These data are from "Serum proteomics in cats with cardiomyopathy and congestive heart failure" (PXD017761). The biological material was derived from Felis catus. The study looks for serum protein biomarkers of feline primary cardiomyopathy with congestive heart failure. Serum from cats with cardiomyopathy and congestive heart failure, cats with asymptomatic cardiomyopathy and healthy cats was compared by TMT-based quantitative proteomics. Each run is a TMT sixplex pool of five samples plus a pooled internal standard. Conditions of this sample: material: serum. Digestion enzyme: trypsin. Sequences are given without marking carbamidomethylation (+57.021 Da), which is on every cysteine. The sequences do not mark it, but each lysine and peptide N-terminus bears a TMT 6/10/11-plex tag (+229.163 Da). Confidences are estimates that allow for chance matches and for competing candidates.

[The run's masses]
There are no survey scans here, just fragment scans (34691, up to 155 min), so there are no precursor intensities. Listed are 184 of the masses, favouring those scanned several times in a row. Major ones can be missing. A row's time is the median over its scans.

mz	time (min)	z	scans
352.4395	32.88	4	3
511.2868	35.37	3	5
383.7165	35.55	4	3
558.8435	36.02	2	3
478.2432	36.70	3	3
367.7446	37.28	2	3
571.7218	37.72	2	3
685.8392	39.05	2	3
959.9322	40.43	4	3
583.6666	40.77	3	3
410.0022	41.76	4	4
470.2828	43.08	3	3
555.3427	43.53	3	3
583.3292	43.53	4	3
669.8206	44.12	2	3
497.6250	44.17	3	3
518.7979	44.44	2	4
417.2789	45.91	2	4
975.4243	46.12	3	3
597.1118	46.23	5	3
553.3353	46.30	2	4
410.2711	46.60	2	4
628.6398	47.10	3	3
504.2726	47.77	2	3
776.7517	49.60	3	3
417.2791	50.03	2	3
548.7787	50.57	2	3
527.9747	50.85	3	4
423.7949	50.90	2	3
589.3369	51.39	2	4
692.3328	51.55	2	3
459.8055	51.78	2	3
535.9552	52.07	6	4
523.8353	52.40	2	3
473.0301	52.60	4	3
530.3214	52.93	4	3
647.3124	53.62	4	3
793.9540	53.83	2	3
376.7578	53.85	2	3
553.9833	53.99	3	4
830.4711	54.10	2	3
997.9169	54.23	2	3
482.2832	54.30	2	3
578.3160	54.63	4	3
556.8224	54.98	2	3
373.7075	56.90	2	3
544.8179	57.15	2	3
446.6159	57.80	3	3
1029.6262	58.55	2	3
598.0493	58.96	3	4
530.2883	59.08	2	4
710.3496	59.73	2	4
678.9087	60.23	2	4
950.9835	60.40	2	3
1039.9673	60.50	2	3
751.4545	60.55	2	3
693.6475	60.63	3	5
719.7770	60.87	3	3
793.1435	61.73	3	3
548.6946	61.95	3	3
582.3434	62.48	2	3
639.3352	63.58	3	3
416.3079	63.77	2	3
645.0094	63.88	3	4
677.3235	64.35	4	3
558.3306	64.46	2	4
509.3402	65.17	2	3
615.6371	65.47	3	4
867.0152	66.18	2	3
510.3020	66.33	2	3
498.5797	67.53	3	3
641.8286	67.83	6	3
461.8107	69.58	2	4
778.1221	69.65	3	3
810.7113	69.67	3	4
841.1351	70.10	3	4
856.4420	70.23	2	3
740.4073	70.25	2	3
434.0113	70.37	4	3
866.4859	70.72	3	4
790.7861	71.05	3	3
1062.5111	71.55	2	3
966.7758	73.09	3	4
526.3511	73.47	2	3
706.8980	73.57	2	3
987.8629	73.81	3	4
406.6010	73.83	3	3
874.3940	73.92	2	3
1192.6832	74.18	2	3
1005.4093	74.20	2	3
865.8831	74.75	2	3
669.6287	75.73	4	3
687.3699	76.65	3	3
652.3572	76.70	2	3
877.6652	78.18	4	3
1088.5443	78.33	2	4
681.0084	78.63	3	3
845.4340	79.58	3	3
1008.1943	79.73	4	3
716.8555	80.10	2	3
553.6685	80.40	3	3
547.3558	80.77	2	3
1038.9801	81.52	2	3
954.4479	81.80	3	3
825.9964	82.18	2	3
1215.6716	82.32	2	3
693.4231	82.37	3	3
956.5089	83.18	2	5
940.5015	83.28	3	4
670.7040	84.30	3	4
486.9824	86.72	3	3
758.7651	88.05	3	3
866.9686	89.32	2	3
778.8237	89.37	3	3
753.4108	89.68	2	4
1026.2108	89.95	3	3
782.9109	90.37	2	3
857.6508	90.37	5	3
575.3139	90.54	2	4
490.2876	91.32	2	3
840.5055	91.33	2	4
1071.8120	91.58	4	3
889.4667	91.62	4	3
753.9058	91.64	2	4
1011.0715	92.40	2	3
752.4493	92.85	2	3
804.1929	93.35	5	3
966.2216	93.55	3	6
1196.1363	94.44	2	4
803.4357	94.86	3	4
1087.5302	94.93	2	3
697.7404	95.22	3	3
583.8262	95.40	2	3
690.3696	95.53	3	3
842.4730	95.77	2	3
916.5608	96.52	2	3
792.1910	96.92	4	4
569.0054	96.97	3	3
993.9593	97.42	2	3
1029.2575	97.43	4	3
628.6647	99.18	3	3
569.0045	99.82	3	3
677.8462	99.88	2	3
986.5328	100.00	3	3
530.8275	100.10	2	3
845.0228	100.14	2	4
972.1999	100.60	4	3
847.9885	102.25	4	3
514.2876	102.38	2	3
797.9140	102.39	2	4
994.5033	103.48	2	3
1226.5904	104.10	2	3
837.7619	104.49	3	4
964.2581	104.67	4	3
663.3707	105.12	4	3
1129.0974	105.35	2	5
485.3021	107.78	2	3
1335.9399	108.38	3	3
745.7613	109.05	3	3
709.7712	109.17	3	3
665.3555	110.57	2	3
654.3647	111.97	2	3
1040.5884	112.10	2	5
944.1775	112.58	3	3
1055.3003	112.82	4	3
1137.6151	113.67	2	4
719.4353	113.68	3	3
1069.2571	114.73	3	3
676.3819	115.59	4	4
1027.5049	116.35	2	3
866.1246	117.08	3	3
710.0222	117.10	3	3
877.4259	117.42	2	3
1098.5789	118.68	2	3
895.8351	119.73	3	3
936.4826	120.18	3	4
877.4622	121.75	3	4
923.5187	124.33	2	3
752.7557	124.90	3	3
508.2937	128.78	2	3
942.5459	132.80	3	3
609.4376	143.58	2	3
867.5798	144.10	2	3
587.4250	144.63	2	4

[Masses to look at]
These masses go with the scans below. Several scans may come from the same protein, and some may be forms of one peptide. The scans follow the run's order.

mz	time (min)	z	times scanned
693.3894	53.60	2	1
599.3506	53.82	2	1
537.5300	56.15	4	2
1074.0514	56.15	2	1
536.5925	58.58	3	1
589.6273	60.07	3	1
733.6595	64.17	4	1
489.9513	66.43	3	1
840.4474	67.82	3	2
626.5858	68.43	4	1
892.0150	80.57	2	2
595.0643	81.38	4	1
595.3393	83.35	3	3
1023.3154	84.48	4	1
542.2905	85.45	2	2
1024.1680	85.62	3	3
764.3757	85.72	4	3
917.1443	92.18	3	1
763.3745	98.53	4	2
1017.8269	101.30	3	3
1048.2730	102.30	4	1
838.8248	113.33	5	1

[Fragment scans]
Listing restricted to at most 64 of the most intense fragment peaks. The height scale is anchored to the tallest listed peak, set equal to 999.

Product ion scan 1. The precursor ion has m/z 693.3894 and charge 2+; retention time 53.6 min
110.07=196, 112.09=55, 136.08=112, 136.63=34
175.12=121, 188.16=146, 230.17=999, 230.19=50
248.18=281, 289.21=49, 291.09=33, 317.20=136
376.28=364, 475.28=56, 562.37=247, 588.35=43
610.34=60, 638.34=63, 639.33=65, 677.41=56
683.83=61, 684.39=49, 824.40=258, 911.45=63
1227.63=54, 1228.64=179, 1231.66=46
Fragment matches: y1 +K = 376.28 | y3 +SV = 562.37 | y4 +D = 677.41 | b1 +S = 317.20 | b3 +TG = 475.28 | b4 +Y = 638.34 | b6 +AD = 824.40 | b7 +S = 911.45 | a1 = 289.21 | a4 = 610.34 | precursor-H2O^2 = 684.39 | imm. Y = 136.08 | whole tag = 230.17
Top hit: STGYADSVK (confidence 99%)

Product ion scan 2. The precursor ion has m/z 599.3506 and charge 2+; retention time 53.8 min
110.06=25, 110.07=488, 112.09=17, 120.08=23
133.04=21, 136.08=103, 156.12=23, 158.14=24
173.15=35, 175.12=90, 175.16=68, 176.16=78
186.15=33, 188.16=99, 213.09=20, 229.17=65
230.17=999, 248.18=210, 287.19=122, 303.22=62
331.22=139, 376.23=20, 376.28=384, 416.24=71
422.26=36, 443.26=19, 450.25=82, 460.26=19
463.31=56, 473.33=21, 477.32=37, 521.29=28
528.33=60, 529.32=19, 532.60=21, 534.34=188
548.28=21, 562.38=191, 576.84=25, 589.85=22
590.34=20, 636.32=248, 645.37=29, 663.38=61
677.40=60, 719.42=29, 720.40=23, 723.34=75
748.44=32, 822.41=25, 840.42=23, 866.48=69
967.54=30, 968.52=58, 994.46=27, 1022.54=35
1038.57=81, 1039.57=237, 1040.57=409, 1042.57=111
Relative to scan 1, the neutral mass is about 188.08 Da lighter. The peaks in common include that scan's y1, y3 and y4. Moved by the same mass: scan 1's b3 to 287.19 (b1 here), b4 to 450.25 (b2 here), b6 to 636.32 (b4 here).
Fragment matches: y1 +K = 376.28 | y3 +SV = 562.38 | y4 +D = 677.40 | y5 +A = 748.44 | b1 +G = 287.19 | b2 +Y = 450.25 | b3 +A = 521.29 | b4 +D = 636.32 | b5 +S = 723.34 | b6 +V = 822.41 | a2 = 422.26 | precursor-H2O^2 = 590.34 | imm. Y = 136.08 | whole tag = 230.17
Top hit: GYADSVK (confidence 99%)

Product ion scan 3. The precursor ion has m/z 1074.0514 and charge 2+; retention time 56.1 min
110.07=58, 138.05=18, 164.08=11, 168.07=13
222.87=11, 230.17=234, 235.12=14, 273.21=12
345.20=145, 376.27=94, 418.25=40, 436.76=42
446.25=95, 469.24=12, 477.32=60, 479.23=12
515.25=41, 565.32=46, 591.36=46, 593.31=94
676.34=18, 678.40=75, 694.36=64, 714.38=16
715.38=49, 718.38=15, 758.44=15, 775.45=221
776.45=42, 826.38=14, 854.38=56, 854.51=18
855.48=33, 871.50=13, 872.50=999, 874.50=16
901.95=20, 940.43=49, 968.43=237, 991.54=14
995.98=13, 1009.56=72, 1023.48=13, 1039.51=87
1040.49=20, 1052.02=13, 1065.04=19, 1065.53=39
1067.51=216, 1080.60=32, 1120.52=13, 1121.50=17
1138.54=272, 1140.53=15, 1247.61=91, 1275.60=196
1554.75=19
Fragment matches: y1 +K = 376.27 | y2 +T = 477.32 | y3 +N = 591.36 | y4 +S = 678.40 | y5 +P = 775.45 | y6 +P = 872.50 | y7 +H = 1009.56 | y8 +A = 1080.60 | y14^2 = 901.95 | b1 +D = 345.20 | b2 +T = 446.25 | b3 +F = 593.31 | b4 +T = 694.36 | b5 +C = 854.38 | b6 +N = 968.43 | b7 +V = 1067.51 | b8 +A = 1138.54 | b9 +H = 1275.60 | y6-NH3 = 855.48 | y7-H2O = 991.54 | y11-H2O^2 = 718.38 | b4-H2O = 676.34 | b8-H2O = 1120.52 | b8-NH3 = 1121.50 | a2 = 418.25 | a3 = 565.32 | a7 = 1039.51 | a9 = 1247.61 | precursor-H2O^2 = 1065.04 | precursor-NH3^2 = 1065.53 | internal HP = 235.12 | imm. H = 110.07 | whole tag = 230.17
Top hit: DTFTCNVAHPPSNTK (confidence 99%)

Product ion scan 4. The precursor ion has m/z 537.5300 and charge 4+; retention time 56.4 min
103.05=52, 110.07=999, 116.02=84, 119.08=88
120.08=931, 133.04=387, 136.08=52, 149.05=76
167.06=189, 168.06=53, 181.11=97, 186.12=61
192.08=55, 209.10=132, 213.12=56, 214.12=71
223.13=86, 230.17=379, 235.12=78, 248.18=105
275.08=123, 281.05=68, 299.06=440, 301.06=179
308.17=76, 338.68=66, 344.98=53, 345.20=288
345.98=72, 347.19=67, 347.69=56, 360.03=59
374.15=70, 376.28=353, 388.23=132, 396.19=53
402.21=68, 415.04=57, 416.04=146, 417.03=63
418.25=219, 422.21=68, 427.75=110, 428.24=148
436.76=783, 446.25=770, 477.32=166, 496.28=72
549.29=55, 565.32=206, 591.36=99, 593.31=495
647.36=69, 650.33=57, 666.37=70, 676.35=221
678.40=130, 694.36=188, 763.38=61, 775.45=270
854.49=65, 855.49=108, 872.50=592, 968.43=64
The same neutral mass as scan 3, in a different charge state and at about the same time. Shared peaks include that scan's b4, b6, y1, y2, y3, y4, y5 and y6.
Fragment matches: y1 +K = 376.28 | y2 +T = 477.32 | y3 +N = 591.36 | y4 +S = 678.40 | y5 +P = 775.45 | y5^2 = 388.23 | y6 +P = 872.50 | y6^2 = 436.76 | y10^2 = 647.36 | b1 +D = 345.20 | b2 +T = 446.25 | b3 +F = 593.31 | b4 +T = 694.36 | b6 +CN = 968.43 | y6-H2O = 854.49 | y6-H2O^2 = 427.75 | y7-H2O^2 = 496.28 | b4-H2O = 676.35 | a2 = 418.25 | a3 = 565.32 | a4 = 666.37 | internal AH-CO = 181.11 | internal NV-CO = 186.12 | internal AH = 209.10 | internal NV = 214.12 | internal HP = 235.12 | internal CN = 275.08 | internal VAH = 308.17 | internal CNV = 374.15 | internal PPSN = 396.19 | internal NVAH = 422.21 | imm. H = 110.07 | imm. F = 120.08 | imm. C(cam) = 133.04 | whole tag = 230.17
Top hit: DTFTCNVAHPPSNTK (confidence 99%)

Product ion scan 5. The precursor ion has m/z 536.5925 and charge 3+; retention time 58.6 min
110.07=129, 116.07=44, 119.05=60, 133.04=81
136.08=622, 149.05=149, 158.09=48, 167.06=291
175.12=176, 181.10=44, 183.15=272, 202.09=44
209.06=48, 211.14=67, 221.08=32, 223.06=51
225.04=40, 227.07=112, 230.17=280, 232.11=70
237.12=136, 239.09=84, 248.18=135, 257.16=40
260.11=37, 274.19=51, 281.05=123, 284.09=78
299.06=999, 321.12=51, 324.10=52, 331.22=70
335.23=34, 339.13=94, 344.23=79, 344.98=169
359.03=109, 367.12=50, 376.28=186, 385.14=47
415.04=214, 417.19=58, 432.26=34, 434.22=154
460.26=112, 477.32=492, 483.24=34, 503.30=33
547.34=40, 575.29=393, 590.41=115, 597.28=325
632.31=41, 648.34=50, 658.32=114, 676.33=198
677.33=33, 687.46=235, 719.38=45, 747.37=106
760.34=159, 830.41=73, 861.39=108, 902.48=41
Fragment matches: y1 +R = 175.12 | y2 +V = 274.19 | y3 +C = 434.22 | y4 +Y = 597.28 | y5 +Y = 760.34 | y6 +T = 861.39 | b1 +T = 331.22 | b2 +E = 460.26 | b3 +D = 575.29 | b4 +T = 676.33 | b5 +A = 747.37 | y1-NH3 = 158.09 | y2-NH3 = 257.16 | y3-NH3 = 417.19 | b4-H2O = 658.32 | b6-H2O = 830.41 | a2 = 432.26 | a4 = 648.34 | a5 = 719.38 | imm. C(cam) = 133.04 | imm. Y = 136.08 | whole tag = 230.17
Top hit: TEDTATYYCVR (confidence 99%)

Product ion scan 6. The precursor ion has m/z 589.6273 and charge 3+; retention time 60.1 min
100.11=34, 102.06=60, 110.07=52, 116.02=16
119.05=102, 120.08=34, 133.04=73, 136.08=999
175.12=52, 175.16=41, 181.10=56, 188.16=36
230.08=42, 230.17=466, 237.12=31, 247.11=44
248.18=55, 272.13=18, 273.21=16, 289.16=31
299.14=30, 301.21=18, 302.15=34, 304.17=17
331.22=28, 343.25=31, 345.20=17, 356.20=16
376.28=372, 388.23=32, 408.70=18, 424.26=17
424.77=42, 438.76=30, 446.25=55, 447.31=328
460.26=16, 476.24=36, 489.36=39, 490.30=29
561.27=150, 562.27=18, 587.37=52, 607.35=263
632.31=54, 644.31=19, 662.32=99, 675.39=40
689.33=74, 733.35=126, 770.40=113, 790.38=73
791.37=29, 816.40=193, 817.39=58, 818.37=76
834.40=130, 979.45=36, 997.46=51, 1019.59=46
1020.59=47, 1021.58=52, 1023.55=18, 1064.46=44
Fragment matches: y1 +K = 376.28 | y2 +A = 447.31 | y3 +C = 607.35 | y3^2 = 304.17 | y4 +Y = 770.40 | b1 +T = 331.22 | b2 +E = 460.26 | b5 +DTG = 733.35 | b6 +T = 834.40 | b7 +Y = 997.46 | b6-H2O = 816.40 | b7-H2O = 979.45 | imm. E = 102.06 | imm. C(cam) = 133.04 | imm. Y = 136.08 | whole tag = 230.17
Top hit: TEDTGTYYCAK (confidence 98%)

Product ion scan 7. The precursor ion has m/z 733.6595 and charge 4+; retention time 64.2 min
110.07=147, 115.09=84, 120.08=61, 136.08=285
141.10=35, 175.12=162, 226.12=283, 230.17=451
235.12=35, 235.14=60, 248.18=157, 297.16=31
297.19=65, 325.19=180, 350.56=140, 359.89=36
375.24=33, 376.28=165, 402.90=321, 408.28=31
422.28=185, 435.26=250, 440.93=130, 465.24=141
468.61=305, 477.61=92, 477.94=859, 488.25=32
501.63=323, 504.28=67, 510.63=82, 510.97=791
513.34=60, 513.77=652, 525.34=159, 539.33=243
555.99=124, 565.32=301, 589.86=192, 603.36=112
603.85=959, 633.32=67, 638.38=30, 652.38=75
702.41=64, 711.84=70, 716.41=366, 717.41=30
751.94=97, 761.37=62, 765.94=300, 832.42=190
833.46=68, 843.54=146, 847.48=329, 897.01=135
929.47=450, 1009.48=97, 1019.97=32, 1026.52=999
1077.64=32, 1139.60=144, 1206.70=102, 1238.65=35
Fragment matches: y1 +R = 175.12 | y3 +LS = 375.24 | y4 +E = 504.28 | y5 +E = 633.32 | y6 +Q = 761.37 | y7 +A = 832.42 | y8 +P = 929.47 | y8^2 = 465.24 | y9 +P = 1026.52 | y9^2 = 513.77 | y10 +L = 1139.60 | b4 = 843.54 | b4^2 = 422.28 | b6^2 +PH = 539.33 | b6^3 = 359.89 | b7 +E = 1206.70 | b7^2 = 603.85 | b7^3 = 402.90 | b8^2 +P = 652.38 | b8^3 = 435.26 | b9^2 +Q = 716.41 | b9^3 = 477.94 | b10^2 +V = 765.94 | b10^3 = 510.97 | b11^2 +Y = 847.48 | b11^3 = 565.32 | b12^2 +V = 897.01 | y9-NH3 = 1009.48 | internal QP = 226.12 | internal PH = 235.12 | internal PAQ = 297.16 | internal PQV = 325.19 | internal PQVY = 488.25 | imm. H = 110.07 | imm. Y = 136.08 | whole tag = 230.17
Top hit: AKGQPHEPQVYVLPPAQEELSR (confidence 99%)

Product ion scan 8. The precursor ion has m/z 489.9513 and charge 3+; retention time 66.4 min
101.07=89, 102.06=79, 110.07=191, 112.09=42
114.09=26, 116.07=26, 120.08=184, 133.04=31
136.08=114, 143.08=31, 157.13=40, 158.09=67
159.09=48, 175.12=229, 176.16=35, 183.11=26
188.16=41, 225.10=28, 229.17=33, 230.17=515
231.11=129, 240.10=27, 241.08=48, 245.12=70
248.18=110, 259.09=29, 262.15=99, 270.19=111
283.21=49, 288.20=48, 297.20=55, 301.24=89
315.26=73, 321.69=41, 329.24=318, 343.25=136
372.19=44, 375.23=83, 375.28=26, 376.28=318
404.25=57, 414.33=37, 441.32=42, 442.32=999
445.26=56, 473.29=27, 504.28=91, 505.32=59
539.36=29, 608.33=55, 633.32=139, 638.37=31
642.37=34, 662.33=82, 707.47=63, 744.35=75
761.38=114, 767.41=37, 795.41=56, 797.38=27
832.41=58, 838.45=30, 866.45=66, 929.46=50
Against scan 7, this peptide measures about 1463.78 Da lighter. Shared peaks include that scan's y1, y3, y4, y5, y6, y7 and y8.
Fragment matches: y1 +R = 175.12 | y2 +S = 262.15 | y3 +L = 375.23 | y4 +E = 504.28 | y5 +E = 633.32 | y6 +Q = 761.38 | y7 +A = 832.41 | y8 +P = 929.46 | b1 +V = 329.24 | b2 +L = 442.32 | b5 +PPA = 707.47 | y1-NH3 = 158.09 | y2-NH3 = 245.12 | y6-NH3 = 744.35 | y6-H2O^2 = 372.19 | a1 = 301.24 | a2 = 414.33 | internal EE-H2O = 241.08 | internal EE = 259.09 | imm. Q = 101.07 | imm. E = 102.06 | imm. R-NH3 = 112.09 | whole tag = 230.17
Top hit: VLPPAQEELSR (confidence 99%)

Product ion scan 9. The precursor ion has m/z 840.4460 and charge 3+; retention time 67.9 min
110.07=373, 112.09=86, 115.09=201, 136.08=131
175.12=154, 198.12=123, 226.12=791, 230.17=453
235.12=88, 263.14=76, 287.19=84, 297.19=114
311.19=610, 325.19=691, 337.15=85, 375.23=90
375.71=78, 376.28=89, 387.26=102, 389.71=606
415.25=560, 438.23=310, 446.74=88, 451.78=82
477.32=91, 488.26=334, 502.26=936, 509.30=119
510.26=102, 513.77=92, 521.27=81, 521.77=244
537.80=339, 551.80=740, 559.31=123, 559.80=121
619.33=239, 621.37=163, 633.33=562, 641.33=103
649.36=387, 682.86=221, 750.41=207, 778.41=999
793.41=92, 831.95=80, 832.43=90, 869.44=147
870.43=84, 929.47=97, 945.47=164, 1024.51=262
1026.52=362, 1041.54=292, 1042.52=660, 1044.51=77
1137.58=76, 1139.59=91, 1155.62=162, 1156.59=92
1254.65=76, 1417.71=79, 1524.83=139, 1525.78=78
Against scan 7, this peptide measures about 412.29 Da lighter. Shared peaks include scan 7's y1, y3 and y5.
Fragment matches: y1 +R = 175.12 | y3 +LS = 375.23 | y5 +EE = 633.33 | y8 +P(+15.99)AQ = 945.47 | y9 +P = 1042.52 | y9^2 = 521.77 | y10 +L = 1155.62 | b1 +G = 287.19 | b2 +Q = 415.25 | b4 +PH = 649.36 | b4^2 = 325.19 | b5 +E = 778.41 | b5^2 = 389.71 | b6^2 +P = 438.23 | b7^2 +Q = 502.26 | b8^2 +V = 551.80 | b10^2 +YV = 682.86 | y9-H2O = 1024.51 | y10-H2O = 1137.58 | y11-NH3^2 = 619.33 | a2 = 387.26 | a4 = 621.37 | a5 = 750.41 | internal QP-CO = 198.12 | internal QP = 226.12 | internal PH = 235.12 | internal VY = 263.14 | imm. H = 110.07 | imm. R-NH3 = 112.09 | imm. Y = 136.08 | whole tag = 230.17
Top hit: GQPHEPQVYVLPP(+15.99)AQEELSR (confidence 55%) / GQPHEPQVYVLP(+15.99)PAQEELSR (confidence 10%)
The fragments leave the site open.

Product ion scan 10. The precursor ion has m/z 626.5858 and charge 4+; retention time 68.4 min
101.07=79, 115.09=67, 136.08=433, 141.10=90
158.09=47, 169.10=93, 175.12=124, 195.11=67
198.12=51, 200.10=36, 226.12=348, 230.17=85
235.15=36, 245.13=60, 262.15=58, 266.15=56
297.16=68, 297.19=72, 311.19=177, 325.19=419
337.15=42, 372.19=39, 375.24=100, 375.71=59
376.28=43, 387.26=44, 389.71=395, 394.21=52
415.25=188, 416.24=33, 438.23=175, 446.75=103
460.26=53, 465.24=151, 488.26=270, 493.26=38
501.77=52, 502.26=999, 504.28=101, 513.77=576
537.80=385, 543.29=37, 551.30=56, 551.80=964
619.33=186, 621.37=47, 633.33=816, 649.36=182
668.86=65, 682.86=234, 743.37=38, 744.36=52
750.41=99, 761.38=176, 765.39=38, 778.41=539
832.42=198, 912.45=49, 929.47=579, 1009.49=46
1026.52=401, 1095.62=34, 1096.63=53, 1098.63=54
Against scan 7, the neutral mass is about 428.29 Da lighter. Recurring here: scan 7's y4, y5, y6, y7, y8, y8^2, y9 and y9^2. Moved by the same mass, divided by the ion's charge: that scan's b4 to 415.25 (b2 here), b6^2 to 325.19 (b4^2 here), b7 to 778.41 (b5 here), b7^2 to 389.71 (b5^2 here), b8^2 to 438.23 (b6^2 here).
Fragment matches: y1 +R = 175.12 | y2 +S = 262.15 | y3 +L = 375.24 | y4 +E = 504.28 | y5 +E = 633.33 | y6 +Q = 761.38 | y7 +A = 832.42 | y8 +P = 929.47 | y8^2 = 465.24 | y9 +P = 1026.52 | y9^2 = 513.77 | b2 +GQ = 415.25 | b4 +PH = 649.36 | b4^2 = 325.19 | b5 +E = 778.41 | b5^2 = 389.71 | b6^2 +P = 438.23 | b7^2 +Q = 502.26 | b8^2 +V = 551.80 | b10^2 +YV = 682.86 | y1-NH3 = 158.09 | y2-NH3 = 245.13 | y6-H2O = 743.37 | y6-NH3 = 744.36 | y6-H2O^2 = 372.19 | y8-NH3 = 912.45 | y9-NH3 = 1009.49 | b7-H2O^2 = 493.26 | a2 = 387.26 | a4 = 621.37 | a5 = 750.41 | internal PA-CO = 141.10 | internal PA = 169.10 | internal PP = 195.11 | internal QP-CO = 198.12 | internal AQ = 200.10 | internal QP = 226.12 | internal PPA = 266.15 | internal PAQ = 297.16 | internal PPAQ = 394.21 | imm. Q = 101.07 | imm. Y = 136.08 | whole tag = 230.17
Top hit: GQPHEPQVYVLPPAQEELSR (confidence 99%)

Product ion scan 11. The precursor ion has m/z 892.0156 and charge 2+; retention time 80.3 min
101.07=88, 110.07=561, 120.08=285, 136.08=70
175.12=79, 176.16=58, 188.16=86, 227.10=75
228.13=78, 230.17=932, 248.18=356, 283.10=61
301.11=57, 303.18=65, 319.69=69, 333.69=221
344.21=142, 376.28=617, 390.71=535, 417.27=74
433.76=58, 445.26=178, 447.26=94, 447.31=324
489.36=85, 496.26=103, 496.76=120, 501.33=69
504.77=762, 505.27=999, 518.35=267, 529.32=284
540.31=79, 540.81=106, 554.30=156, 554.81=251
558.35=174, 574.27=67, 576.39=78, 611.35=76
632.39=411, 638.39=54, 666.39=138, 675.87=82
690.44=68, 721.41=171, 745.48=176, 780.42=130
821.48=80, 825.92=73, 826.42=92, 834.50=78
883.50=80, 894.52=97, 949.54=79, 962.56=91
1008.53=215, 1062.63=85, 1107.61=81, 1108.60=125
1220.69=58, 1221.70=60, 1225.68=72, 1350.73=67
Fragment matches: y1 +K = 376.28 | y2 +L = 489.36 | y3 +S = 576.39 | y4 +N = 690.44 | y5 +M = 821.48 | y6 +Q = 949.54 | y7 +L = 1062.63 | y8 +Y = 1225.68 | b1 +N = 344.21 | b2 +T = 445.26 | b3 +L = 558.35 | b4 +Y = 721.41 | b5 +L = 834.50 | b6 +Q = 962.56 | a2 = 417.27 | precursor-NH3^2 = 883.50 | imm. Q = 101.07 | imm. Y = 136.08 | whole tag = 230.17
Top hit: NTLYLQMNSLK (confidence 95%)
Probably co-isolated: LGEHNIDVLEGNEQFINAAK [z=3] - y2 = 447.31 | y3 = 518.35 | b3 = 529.32 | y4 = 632.39 | y5 = 745.48 | b5 = 780.42 | b7 = 1008.53 | b8 = 1107.61 | b9 = 1220.69

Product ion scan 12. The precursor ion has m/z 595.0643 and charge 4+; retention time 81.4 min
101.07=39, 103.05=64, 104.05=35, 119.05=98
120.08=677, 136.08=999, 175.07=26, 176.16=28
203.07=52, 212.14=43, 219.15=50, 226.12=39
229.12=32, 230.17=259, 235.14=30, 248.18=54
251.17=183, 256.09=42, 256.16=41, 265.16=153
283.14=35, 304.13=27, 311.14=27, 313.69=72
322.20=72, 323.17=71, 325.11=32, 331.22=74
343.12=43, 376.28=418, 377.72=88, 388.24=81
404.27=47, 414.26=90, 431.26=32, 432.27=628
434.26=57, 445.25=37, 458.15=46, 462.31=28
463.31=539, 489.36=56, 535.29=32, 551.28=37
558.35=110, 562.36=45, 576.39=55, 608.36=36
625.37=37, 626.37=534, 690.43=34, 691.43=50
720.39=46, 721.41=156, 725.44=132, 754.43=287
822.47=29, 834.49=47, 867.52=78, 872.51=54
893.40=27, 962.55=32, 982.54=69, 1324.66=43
Fragment matches: y1 +K = 376.28 | y2 +S = 463.31 | y3^2 +Y = 313.69 | y4 +V = 725.44 | y5 +F = 872.51 | b1 +T = 331.22 | b2 +T = 432.27 | b4 +PP = 626.37 | b5 +Q = 754.43 | b6 +L = 867.52 | b7 +D = 982.54 | b2-H2O = 414.26 | b4-H2O = 608.36 | b11-H2O = 1324.66 | a2 = 404.27 | internal DS-CO = 175.07 | internal DS = 203.07 | internal PQ = 226.12 | internal LD = 229.12 | internal YF-CO = 283.14 | internal YF = 311.14 | internal PPQ = 323.17 | internal PPQLD = 551.28 | imm. Q = 101.07 | imm. F = 120.08 | imm. Y = 136.08 | whole tag = 230.17
Top hit: TTPPQLDSDGTYFVYSK (confidence 99%)
Probably co-isolated: NTLYLQMNSLK [z=3] - y2 = 489.36 | b3 = 558.35 | y3 = 576.39 | y4 = 690.43 | b4 = 721.41 | b5 = 834.49 | b6 = 962.55

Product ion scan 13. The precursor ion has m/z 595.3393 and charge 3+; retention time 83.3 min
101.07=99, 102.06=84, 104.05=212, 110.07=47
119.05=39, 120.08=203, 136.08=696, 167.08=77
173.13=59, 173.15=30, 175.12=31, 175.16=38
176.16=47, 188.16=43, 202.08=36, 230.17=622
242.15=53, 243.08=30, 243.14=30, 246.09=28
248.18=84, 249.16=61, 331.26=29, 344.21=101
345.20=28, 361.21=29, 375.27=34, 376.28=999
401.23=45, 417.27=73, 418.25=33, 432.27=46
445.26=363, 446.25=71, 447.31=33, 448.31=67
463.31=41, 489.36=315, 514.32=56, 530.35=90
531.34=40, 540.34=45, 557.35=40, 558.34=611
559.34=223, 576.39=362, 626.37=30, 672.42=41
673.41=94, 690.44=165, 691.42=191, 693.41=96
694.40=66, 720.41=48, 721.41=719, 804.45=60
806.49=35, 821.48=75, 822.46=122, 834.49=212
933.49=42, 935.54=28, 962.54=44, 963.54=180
Fragment matches: y1 +K = 376.28 | y2 +L = 489.36 | y3 +S = 576.39 | y4 +D = 691.42 | y5 +M = 822.46 | b1 +N = 344.21 | b2 +T = 445.26 | b3 +L = 558.34 | b4 +Y = 721.41 | b5 +L = 834.49 | b6 +Q = 962.54 | y4-H2O = 673.41 | y5-H2O = 804.45 | y6-NH3 = 933.49 | b3-H2O = 540.34 | a2 = 417.27 | a3 = 530.35 | a4 = 693.41 | internal LQ = 242.15 | imm. Q = 101.07 | imm. M = 104.05 | imm. Y = 136.08 | whole tag = 230.17
Top hit: NTLYLQMDSLK (confidence 40%) / NTLYLEMNSLK (confidence 35%) / NTLYLQMN(+0.98)SLK (confidence 5%)

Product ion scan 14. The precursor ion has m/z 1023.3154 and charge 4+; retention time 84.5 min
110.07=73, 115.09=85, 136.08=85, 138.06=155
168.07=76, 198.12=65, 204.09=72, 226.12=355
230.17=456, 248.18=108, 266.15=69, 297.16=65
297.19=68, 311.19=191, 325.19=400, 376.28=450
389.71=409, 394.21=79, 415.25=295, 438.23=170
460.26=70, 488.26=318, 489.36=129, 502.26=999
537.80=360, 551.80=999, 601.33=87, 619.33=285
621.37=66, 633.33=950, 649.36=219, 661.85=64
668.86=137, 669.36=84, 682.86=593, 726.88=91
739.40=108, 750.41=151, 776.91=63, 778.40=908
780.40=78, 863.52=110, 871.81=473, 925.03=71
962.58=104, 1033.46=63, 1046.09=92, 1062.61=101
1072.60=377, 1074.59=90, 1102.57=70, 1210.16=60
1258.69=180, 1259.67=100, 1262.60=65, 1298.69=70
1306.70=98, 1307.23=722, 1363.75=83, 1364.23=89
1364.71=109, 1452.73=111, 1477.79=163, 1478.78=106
Fragment matches: y1 +K = 376.28 | y2 +I = 489.36 | y5 +TCL = 863.52 | y6 +V = 962.58 | y17^2 = 1210.16 | y18^2 +P = 1258.69 | y19^2 +P = 1307.23 | y19^3 = 871.81 | y20^2 +L = 1363.75 | y24^3 = 1072.60 | b2 +GQ = 415.25 | b4 +PH = 649.36 | b4^2 = 325.19 | b5 +E = 778.40 | b5^2 = 389.71 | b6^2 +P = 438.23 | b7^2 +Q = 502.26 | b8 +V = 1102.57 | b8^2 = 551.80 | b9^2 +Y = 633.33 | b10 +V = 1364.71 | b10^2 = 682.86 | b11 +L = 1477.79 | b11^2 = 739.40 | y19-NH3^2 = 1298.69 | a4 = 621.37 | a5 = 750.41 | a8 = 1074.59 | internal QP-CO = 198.12 | internal QP = 226.12 | imm. H = 110.07 | imm. Y = 136.08 | whole tag = 230.17
Top hit: GQPHEPQVYVLPPTQEELSEN(-17.03)KVSVTCLIK (confidence 45%) / GQPHEPQVYVLPPTQ(-17.03)EELSENKVSVTCLIK (confidence 25%)
The fragments leave the site open.

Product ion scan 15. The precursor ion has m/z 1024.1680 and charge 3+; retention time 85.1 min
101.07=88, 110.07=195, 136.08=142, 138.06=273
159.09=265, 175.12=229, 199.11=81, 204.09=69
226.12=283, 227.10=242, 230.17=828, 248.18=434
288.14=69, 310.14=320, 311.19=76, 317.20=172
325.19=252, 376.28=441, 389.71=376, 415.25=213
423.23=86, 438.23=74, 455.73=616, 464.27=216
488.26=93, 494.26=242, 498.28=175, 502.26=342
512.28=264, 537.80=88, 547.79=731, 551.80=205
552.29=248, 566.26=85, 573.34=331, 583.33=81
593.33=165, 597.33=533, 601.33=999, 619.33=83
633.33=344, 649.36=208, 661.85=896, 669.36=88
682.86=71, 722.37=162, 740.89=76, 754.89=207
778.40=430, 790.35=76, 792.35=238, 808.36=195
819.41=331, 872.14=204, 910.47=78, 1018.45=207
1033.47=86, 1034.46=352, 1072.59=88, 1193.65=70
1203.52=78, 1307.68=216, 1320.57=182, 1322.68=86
Fragment matches: y1 +R = 175.12 | y6 = 808.36 | y8 +PE = 1034.46 | y11 +TGQ = 1320.57 | b1 +S = 317.20 | b2 +F = 464.27 | b3 +H = 601.33 | b6^2 +PPD = 455.73 | b7^2 +I = 512.28 | b8^2 +A = 547.79 | b9 +V = 1193.65 | b9^2 = 597.33 | b10 +E = 1322.68 | b10^2 = 661.85 | b11^2 +W = 754.89 | b12^2 +E = 819.41 | y6-H2O = 790.35 | a3 = 573.34 | internal PE-CO = 199.11 | internal QP = 226.12 | internal PE = 227.10 | internal PPD = 310.14 | internal PPDI = 423.23 | internal PPDIA = 494.26 | imm. Q = 101.07 | imm. H = 110.07 | imm. Y = 136.08 | imm. W = 159.09 | whole tag = 230.17
Top hit: SFHPPDIAVEWEITGQPEP(+15.99)ENNYR (confidence 65%) / SFHPPDIAVEWEITGQP(+15.99)EPENNYR (confidence 5%)
The fragments leave the site open.

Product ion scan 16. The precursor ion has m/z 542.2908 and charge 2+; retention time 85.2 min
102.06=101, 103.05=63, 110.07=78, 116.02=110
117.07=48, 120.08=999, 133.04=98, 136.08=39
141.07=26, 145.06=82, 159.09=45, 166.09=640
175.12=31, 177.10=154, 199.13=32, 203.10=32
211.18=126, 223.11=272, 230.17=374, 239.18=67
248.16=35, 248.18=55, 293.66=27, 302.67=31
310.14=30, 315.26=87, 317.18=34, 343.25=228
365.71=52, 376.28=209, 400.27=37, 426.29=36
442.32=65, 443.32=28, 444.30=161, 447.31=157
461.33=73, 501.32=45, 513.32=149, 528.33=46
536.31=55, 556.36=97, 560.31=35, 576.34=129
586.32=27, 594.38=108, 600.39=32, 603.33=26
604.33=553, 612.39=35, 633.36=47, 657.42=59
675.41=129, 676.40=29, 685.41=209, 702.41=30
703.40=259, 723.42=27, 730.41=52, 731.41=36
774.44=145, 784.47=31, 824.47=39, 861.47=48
Fragment matches: y1 +F = 166.09 | y2 +G = 223.11 | y3 +S = 310.14 | b1 +L = 343.25 | b2 +T = 444.30 | b3 +C = 604.33 | b4 +V = 703.40 | b5 +A = 774.44 | b6 +S = 861.47 | b2-H2O = 426.29 | b3-H2O = 586.32 | a1 = 315.26 | a3 = 576.34 | a4 = 675.41 | internal SG-CO = 117.07 | internal SG = 145.06 | imm. F = 120.08 | imm. C(cam) = 133.04 | whole tag = 230.17
Top hit: LTCVASGF (confidence 99%)

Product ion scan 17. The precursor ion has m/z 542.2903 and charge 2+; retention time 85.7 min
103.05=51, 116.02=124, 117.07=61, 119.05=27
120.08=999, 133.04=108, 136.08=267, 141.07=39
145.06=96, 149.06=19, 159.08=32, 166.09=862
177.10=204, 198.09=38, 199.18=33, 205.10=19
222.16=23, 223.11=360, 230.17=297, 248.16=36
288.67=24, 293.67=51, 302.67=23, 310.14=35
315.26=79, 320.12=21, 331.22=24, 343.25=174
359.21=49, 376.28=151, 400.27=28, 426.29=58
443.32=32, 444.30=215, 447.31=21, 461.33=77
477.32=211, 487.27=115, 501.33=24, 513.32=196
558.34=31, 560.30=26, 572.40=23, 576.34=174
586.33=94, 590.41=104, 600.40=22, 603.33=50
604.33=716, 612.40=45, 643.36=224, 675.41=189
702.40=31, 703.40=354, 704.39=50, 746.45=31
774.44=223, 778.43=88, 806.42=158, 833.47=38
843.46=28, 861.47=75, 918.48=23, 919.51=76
The same precursor as scan 16. Shared peaks include that scan's b2, b3, b4, b5, b6, y1, y2 and y3.
Fragment matches: y1 +F = 166.09 | y2 +G = 223.11 | y3 +S = 310.14 | b1 +L = 343.25 | b2 +T = 444.30 | b3 +C = 604.33 | b4 +V = 703.40 | b5 +A = 774.44 | b6 +S = 861.47 | b7 +G = 918.48 | y2-H2O = 205.10 | b2-H2O = 426.29 | b6-H2O = 843.46 | a1 = 315.26 | a3 = 576.34 | a4 = 675.41 | a5 = 746.45 | a6 = 833.47 | internal SG-CO = 117.07 | internal AS-H2O = 141.07 | internal SG = 145.06 | internal AS = 159.08 | imm. F = 120.08 | imm. C(cam) = 133.04 | whole tag = 230.17
Top hit: LTCVASGF (confidence 99%)

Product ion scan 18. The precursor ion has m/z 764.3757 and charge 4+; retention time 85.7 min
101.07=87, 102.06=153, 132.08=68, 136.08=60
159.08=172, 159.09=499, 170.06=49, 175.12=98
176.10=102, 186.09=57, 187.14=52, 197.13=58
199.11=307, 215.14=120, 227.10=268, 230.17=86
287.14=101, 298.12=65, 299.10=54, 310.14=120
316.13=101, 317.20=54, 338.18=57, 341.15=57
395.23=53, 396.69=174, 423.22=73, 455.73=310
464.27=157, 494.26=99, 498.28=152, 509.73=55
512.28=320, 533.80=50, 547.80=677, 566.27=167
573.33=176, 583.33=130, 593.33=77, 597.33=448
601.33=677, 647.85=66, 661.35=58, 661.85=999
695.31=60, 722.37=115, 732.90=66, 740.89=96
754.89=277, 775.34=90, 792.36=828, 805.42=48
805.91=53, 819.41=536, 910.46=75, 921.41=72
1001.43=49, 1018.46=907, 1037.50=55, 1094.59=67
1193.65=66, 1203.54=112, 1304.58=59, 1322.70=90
Fragment matches: y1 +R = 175.12 | y2 +Y = 338.18 | y4 +NN = 566.27 | y5 +E = 695.31 | y6 +P = 792.36 | y6^2 = 396.69 | y7 +E = 921.41 | y8 +P = 1018.46 | y8^2 = 509.73 | y10 +GQ = 1203.54 | y11 +T = 1304.58 | b1 +S = 317.20 | b2 +F = 464.27 | b3 +H = 601.33 | b6 +PPD = 910.46 | b6^2 = 455.73 | b7^2 +I = 512.28 | b8 +A = 1094.59 | b8^2 = 547.80 | b9 +V = 1193.65 | b9^2 = 597.33 | b10 +E = 1322.70 | b10^2 = 661.85 | b11^2 +W = 754.89 | b12^2 +E = 819.41 | y6-NH3 = 775.34 | y8-NH3 = 1001.43 | a3 = 573.33 | internal TG = 159.08 | internal GQ = 186.09 | internal IT-CO = 187.14 | internal IT-H2O = 197.13 | internal PE-CO = 199.11 | internal IT = 215.14 | internal PE = 227.10 | internal TGQ = 287.14 | internal EW-H2O = 298.12 | internal PPD = 310.14 | internal EW = 316.13 | internal PEN = 341.15 | internal PPDI = 423.22 | internal PPDIA = 494.26 | internal PPDIAV = 593.33 | imm. Q = 101.07 | imm. E = 102.06 | imm. Y = 136.08 | imm. W = 159.09 | whole tag = 230.17
Top hit: SFHPPDIAVEWEITGQPEPENNYR (confidence 99%)

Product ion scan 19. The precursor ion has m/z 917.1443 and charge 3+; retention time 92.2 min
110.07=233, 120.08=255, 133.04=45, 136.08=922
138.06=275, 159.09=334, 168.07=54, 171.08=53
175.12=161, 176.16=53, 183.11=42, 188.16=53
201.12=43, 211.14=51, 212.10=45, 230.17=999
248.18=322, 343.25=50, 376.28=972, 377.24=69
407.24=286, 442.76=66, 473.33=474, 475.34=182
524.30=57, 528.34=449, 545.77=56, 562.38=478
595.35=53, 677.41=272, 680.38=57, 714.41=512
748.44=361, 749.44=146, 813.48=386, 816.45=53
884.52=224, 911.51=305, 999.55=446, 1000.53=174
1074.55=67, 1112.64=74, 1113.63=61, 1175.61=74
Fragment matches: y1 +K = 376.28 | y2 +V = 475.34 | y3 +S = 562.38 | y4 +D = 677.41 | y5 +A = 748.44 | y6 +Y = 911.51 | y8 +TY = 1175.61 | b3 +GLQ = 528.34 | b4 +W = 714.41 | b5 +V = 813.48 | b6 +A = 884.52 | b7 +D = 999.55 | b8 +I = 1112.64 | internal IS-H2O = 183.11 | internal IS = 201.12 | imm. Y = 136.08 | imm. W = 159.09 | whole tag = 230.17
Top hit: GLQWVADISSSGGSTYYADSVK (confidence 99%)

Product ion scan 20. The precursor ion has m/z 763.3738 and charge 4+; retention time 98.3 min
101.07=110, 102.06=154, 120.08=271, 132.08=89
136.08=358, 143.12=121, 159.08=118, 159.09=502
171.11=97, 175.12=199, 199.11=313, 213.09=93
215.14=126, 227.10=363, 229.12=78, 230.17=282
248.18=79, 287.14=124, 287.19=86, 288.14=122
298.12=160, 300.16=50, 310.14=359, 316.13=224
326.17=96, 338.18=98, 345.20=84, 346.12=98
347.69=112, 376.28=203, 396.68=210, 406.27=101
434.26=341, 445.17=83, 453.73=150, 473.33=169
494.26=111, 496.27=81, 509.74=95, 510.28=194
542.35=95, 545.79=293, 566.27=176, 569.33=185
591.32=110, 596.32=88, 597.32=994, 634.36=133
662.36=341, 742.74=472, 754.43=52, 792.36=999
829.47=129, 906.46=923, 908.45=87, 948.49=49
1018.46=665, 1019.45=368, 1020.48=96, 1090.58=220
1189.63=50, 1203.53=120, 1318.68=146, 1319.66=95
Fragment matches: y1 +R = 175.12 | y2 +Y = 338.18 | y4 +NN = 566.27 | y6 +PE = 792.36 | y6^2 = 396.68 | y8 +PE = 1018.46 | y8^2 = 509.74 | y10 +GQ = 1203.53 | b1 +G = 287.19 | b2 +F = 434.26 | b3 +Y = 597.32 | b6 +PPD = 906.46 | b8 +IA = 1090.58 | b10 +VE = 1318.68 | a2 = 406.27 | a3 = 569.33 | internal AV-CO = 143.12 | internal TG = 159.08 | internal AV = 171.11 | internal PE-CO = 199.11 | internal PD = 213.09 | internal IT = 215.14 | internal PE = 227.10 | internal DI = 229.12 | internal TGQ = 287.14 | internal EW-CO = 288.14 | internal EW-H2O = 298.12 | internal DIA = 300.16 | internal PPD = 310.14 | internal EW = 316.13 | internal PDI = 326.17 | internal EWE = 445.17 | internal PPDIA = 494.26 | internal PDIAV = 496.27 | imm. Q = 101.07 | imm. E = 102.06 | imm. F = 120.08 | imm. Y = 136.08 | imm. W = 159.09 | whole tag = 230.17
Top hit: GFYPPDIAVEWEITGQPEPENNYR (confidence 99%)

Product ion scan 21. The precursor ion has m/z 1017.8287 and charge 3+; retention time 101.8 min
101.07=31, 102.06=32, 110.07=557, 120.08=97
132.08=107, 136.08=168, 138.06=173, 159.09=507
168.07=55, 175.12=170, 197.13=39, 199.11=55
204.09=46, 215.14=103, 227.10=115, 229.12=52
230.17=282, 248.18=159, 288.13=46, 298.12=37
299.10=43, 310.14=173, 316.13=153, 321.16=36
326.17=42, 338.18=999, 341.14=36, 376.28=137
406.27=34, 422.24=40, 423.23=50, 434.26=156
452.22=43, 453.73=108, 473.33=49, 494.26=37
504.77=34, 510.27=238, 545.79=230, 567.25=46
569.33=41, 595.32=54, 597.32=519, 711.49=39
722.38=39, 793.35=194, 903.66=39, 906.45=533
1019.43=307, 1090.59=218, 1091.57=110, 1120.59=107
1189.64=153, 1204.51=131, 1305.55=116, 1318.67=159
Compared with scan 20, the neutral mass is about 1.00 Da heavier. Shared peaks include that scan's b2, b3, b6, b8, b10, y1 and y2. Moved by the same mass: scan 20's y6 to 793.35, y10 to 1204.51.
Fragment matches: y1 +R = 175.12 | y2 +Y = 338.18 | y3 +N = 452.22 | y4 +N(+0.98) = 567.25 | y6 +PE = 793.35 | y8 +PE = 1019.43 | y10 +GQ = 1204.51 | y11 +T = 1305.55 | b2 +GF = 434.26 | b3 +Y = 597.32 | b6 +PPD = 906.45 | b8 +IA = 1090.59 | b9 +V = 1189.64 | b10 +E = 1318.67 | y2-NH3 = 321.16 | a2 = 406.27 | a3 = 569.33 | internal IT-H2O = 197.13 | internal PE-CO = 199.11 | internal IT = 215.14 | internal PE = 227.10 | internal DI = 229.12 | internal EW-CO = 288.13 | internal EW-H2O = 298.12 | internal PPD = 310.14 | internal EW = 316.13 | internal PDI = 326.17 | internal PPDIA = 494.26 | imm. Q = 101.07 | imm. E = 102.06 | imm. F = 120.08 | imm. Y = 136.08 | imm. W = 159.09 | whole tag = 230.17
Top hit: GFYPPDIAVEWEITGQPEPEN(+0.98)NYR (confidence 55%) / GFYPPDIAVEWEITGQPEPENN(+0.98)YR (confidence 45%)
The fragments leave the site open.

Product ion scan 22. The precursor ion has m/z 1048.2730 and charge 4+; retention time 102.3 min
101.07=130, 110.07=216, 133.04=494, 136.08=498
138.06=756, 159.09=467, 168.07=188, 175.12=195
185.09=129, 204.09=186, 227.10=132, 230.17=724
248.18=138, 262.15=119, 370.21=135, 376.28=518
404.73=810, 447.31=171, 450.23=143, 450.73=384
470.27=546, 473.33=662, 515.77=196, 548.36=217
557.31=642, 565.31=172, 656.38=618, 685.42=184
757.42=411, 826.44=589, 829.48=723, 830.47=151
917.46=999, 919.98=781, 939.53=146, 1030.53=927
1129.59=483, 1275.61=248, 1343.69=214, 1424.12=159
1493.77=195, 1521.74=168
Fragment matches: y1 +K = 376.28 | y2 +A = 447.31 | y3 +T = 548.36 | y4 +H = 685.42 | y9 = 1275.61 | y11 +FV = 1521.74 | b3 +TPE = 557.31 | b4 +V = 656.38 | b5 +T = 757.42 | b6 +C = 917.46 | b7 +L = 1030.53 | b8 +V = 1129.59 | b10 +VD = 1343.69 | internal PE = 227.10 | imm. Q = 101.07 | imm. H = 110.07 | imm. C(cam) = 133.04 | imm. W = 159.09 | whole tag = 230.17
Top hit: TPEVTCLVVDLGPDDSNVQITWFVDNTEMHTAK (confidence 90%)

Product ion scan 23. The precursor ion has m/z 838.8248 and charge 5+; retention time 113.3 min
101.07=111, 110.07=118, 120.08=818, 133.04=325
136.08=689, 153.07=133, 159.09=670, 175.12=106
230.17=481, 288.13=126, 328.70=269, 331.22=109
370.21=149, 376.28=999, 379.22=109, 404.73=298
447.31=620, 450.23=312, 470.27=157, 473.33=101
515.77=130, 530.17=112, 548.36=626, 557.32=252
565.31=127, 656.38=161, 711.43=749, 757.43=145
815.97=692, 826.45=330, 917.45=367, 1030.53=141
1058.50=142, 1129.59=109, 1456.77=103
Same neutral mass as scan 22, in a different charge state, but 11 min later. Recurring here: that scan's b4, b5, b6, b7, b8, y1, y2 and y3.
Fragment matches: y1 +K = 376.28 | y2 +A = 447.31 | y3 +T = 548.36 | b1 +T = 331.22 | b3 +PE = 557.32 | b4 +V = 656.38 | b5 +T = 757.43 | b6 +C = 917.45 | b7 +L = 1030.53 | b8 +V = 1129.59 | b11 +VDL = 1456.77 | internal TW = 288.13 | imm. Q = 101.07 | imm. H = 110.07 | imm. F = 120.08 | imm. C(cam) = 133.04 | imm. W = 159.09 | whole tag = 230.17
Top hit: TPEVTCLVVDLGPDDSNVQITWFVDNTEMHTAK (confidence 90%)

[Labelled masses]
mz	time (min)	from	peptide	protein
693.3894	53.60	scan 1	STGYADSVK	Ig-like domain-containing protein (A0ABI7Y1J8)
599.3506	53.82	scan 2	GYADSVK	Ig-like domain-containing protein (A0ABI7Y1J8)
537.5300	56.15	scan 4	DTFTCNVAHPPSNTK	a variant or close relative of Ig-like domain-containing protein (A0ABI7Y1J8)
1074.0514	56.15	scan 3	DTFTCNVAHPPSNTK	a variant or close relative of Ig-like domain-containing protein (A0ABI7Y1J8)
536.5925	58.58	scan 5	TEDTATYYCVR	a variant or close relative of Ig-like domain-containing protein (A0ABI7Y1J8)
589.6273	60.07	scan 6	TEDTGTYYCAK	a variant or close relative of Ig-like domain-containing protein (A0ABI7Y1J8)
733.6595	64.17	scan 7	AKGQPHEPQVYVLPPAQEELSR	a variant or close relative of Ig-like domain-containing protein (A0ABI7Y1J8)
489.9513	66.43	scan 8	VLPPAQEELSR	a variant or close relative of Ig-like domain-containing protein (A0ABI7Y1J8)
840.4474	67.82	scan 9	GQPHEPQVYVLPP(+15.99)AQEELSR (uncertain)	a variant or close relative of Ig-like domain-containing protein (A0ABI7Y1J8), if the peptide is right
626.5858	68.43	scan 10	GQPHEPQVYVLPPAQEELSR	a variant or close relative of Ig-like domain-containing protein (A0ABI7Y1J8)
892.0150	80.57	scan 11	NTLYLQMNSLK	Ig-like domain-containing protein (A0ABI7Y1J8)
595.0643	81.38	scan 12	TTPPQLDSDGTYFVYSK	a variant or close relative of Ig-like domain-containing protein (A0ABI7Y1J8)
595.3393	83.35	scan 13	NTLYLQMDSLK (only a guess)	IgH variable region (A0A291NGY3), if the peptide is right
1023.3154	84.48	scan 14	GQPHEPQVYVLPPTQEELSEN(-17.03)KVSVTCLIK (only a guess)	a variant or close relative of Ig-like domain-containing protein (A0ABI7Y1J8), if the peptide is right
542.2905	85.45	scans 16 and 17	LTCVASGF	Ig-like domain-containing protein (A0ABI7Y1J8)
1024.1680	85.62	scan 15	SFHPPDIAVEWEITGQPEP(+15.99)ENNYR (uncertain)	a variant or close relative of Ig-like domain-containing protein (A0ABI7Y1J8), if the peptide is right
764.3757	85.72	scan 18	SFHPPDIAVEWEITGQPEPENNYR	a variant or close relative of Ig-like domain-containing protein (A0ABI7Y1J8)
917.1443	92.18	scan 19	GLQWVADISSSGGSTYYADSVK	a variant or close relative of Ig-like domain-containing protein (A0ABI7Y1J8)
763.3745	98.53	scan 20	GFYPPDIAVEWEITGQPEPENNYR	a variant or close relative of Ig-like domain-containing protein (A0ABI7Y1J8)
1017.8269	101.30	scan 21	GFYPPDIAVEWEITGQPEPEN(+0.98)NYR (site uncertain)	a variant or close relative of Ig-like domain-containing protein (A0ABI7Y1J8)
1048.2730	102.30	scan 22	TPEVTCLVVDLGPDDSNVQITWFVDNTEMHTAK	a variant or close relative of Ig-like domain-containing protein (A0ABI7Y1J8)
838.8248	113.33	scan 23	TPEVTCLVVDLGPDDSNVQITWFVDNTEMHTAK	a variant or close relative of Ig-like domain-containing protein (A0ABI7Y1J8)

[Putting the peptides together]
- Scans 1, 2, 3, 4, 5, 6, 7, 8, 10, 11, 12, 16, 17, 18, 19, 20, 21, 22 and 23: 15 peptides of Ig-like domain-containing protein (A0ABI7Y1J8) or of its close relatives. Scans 9, 14 and 15 may belong here too.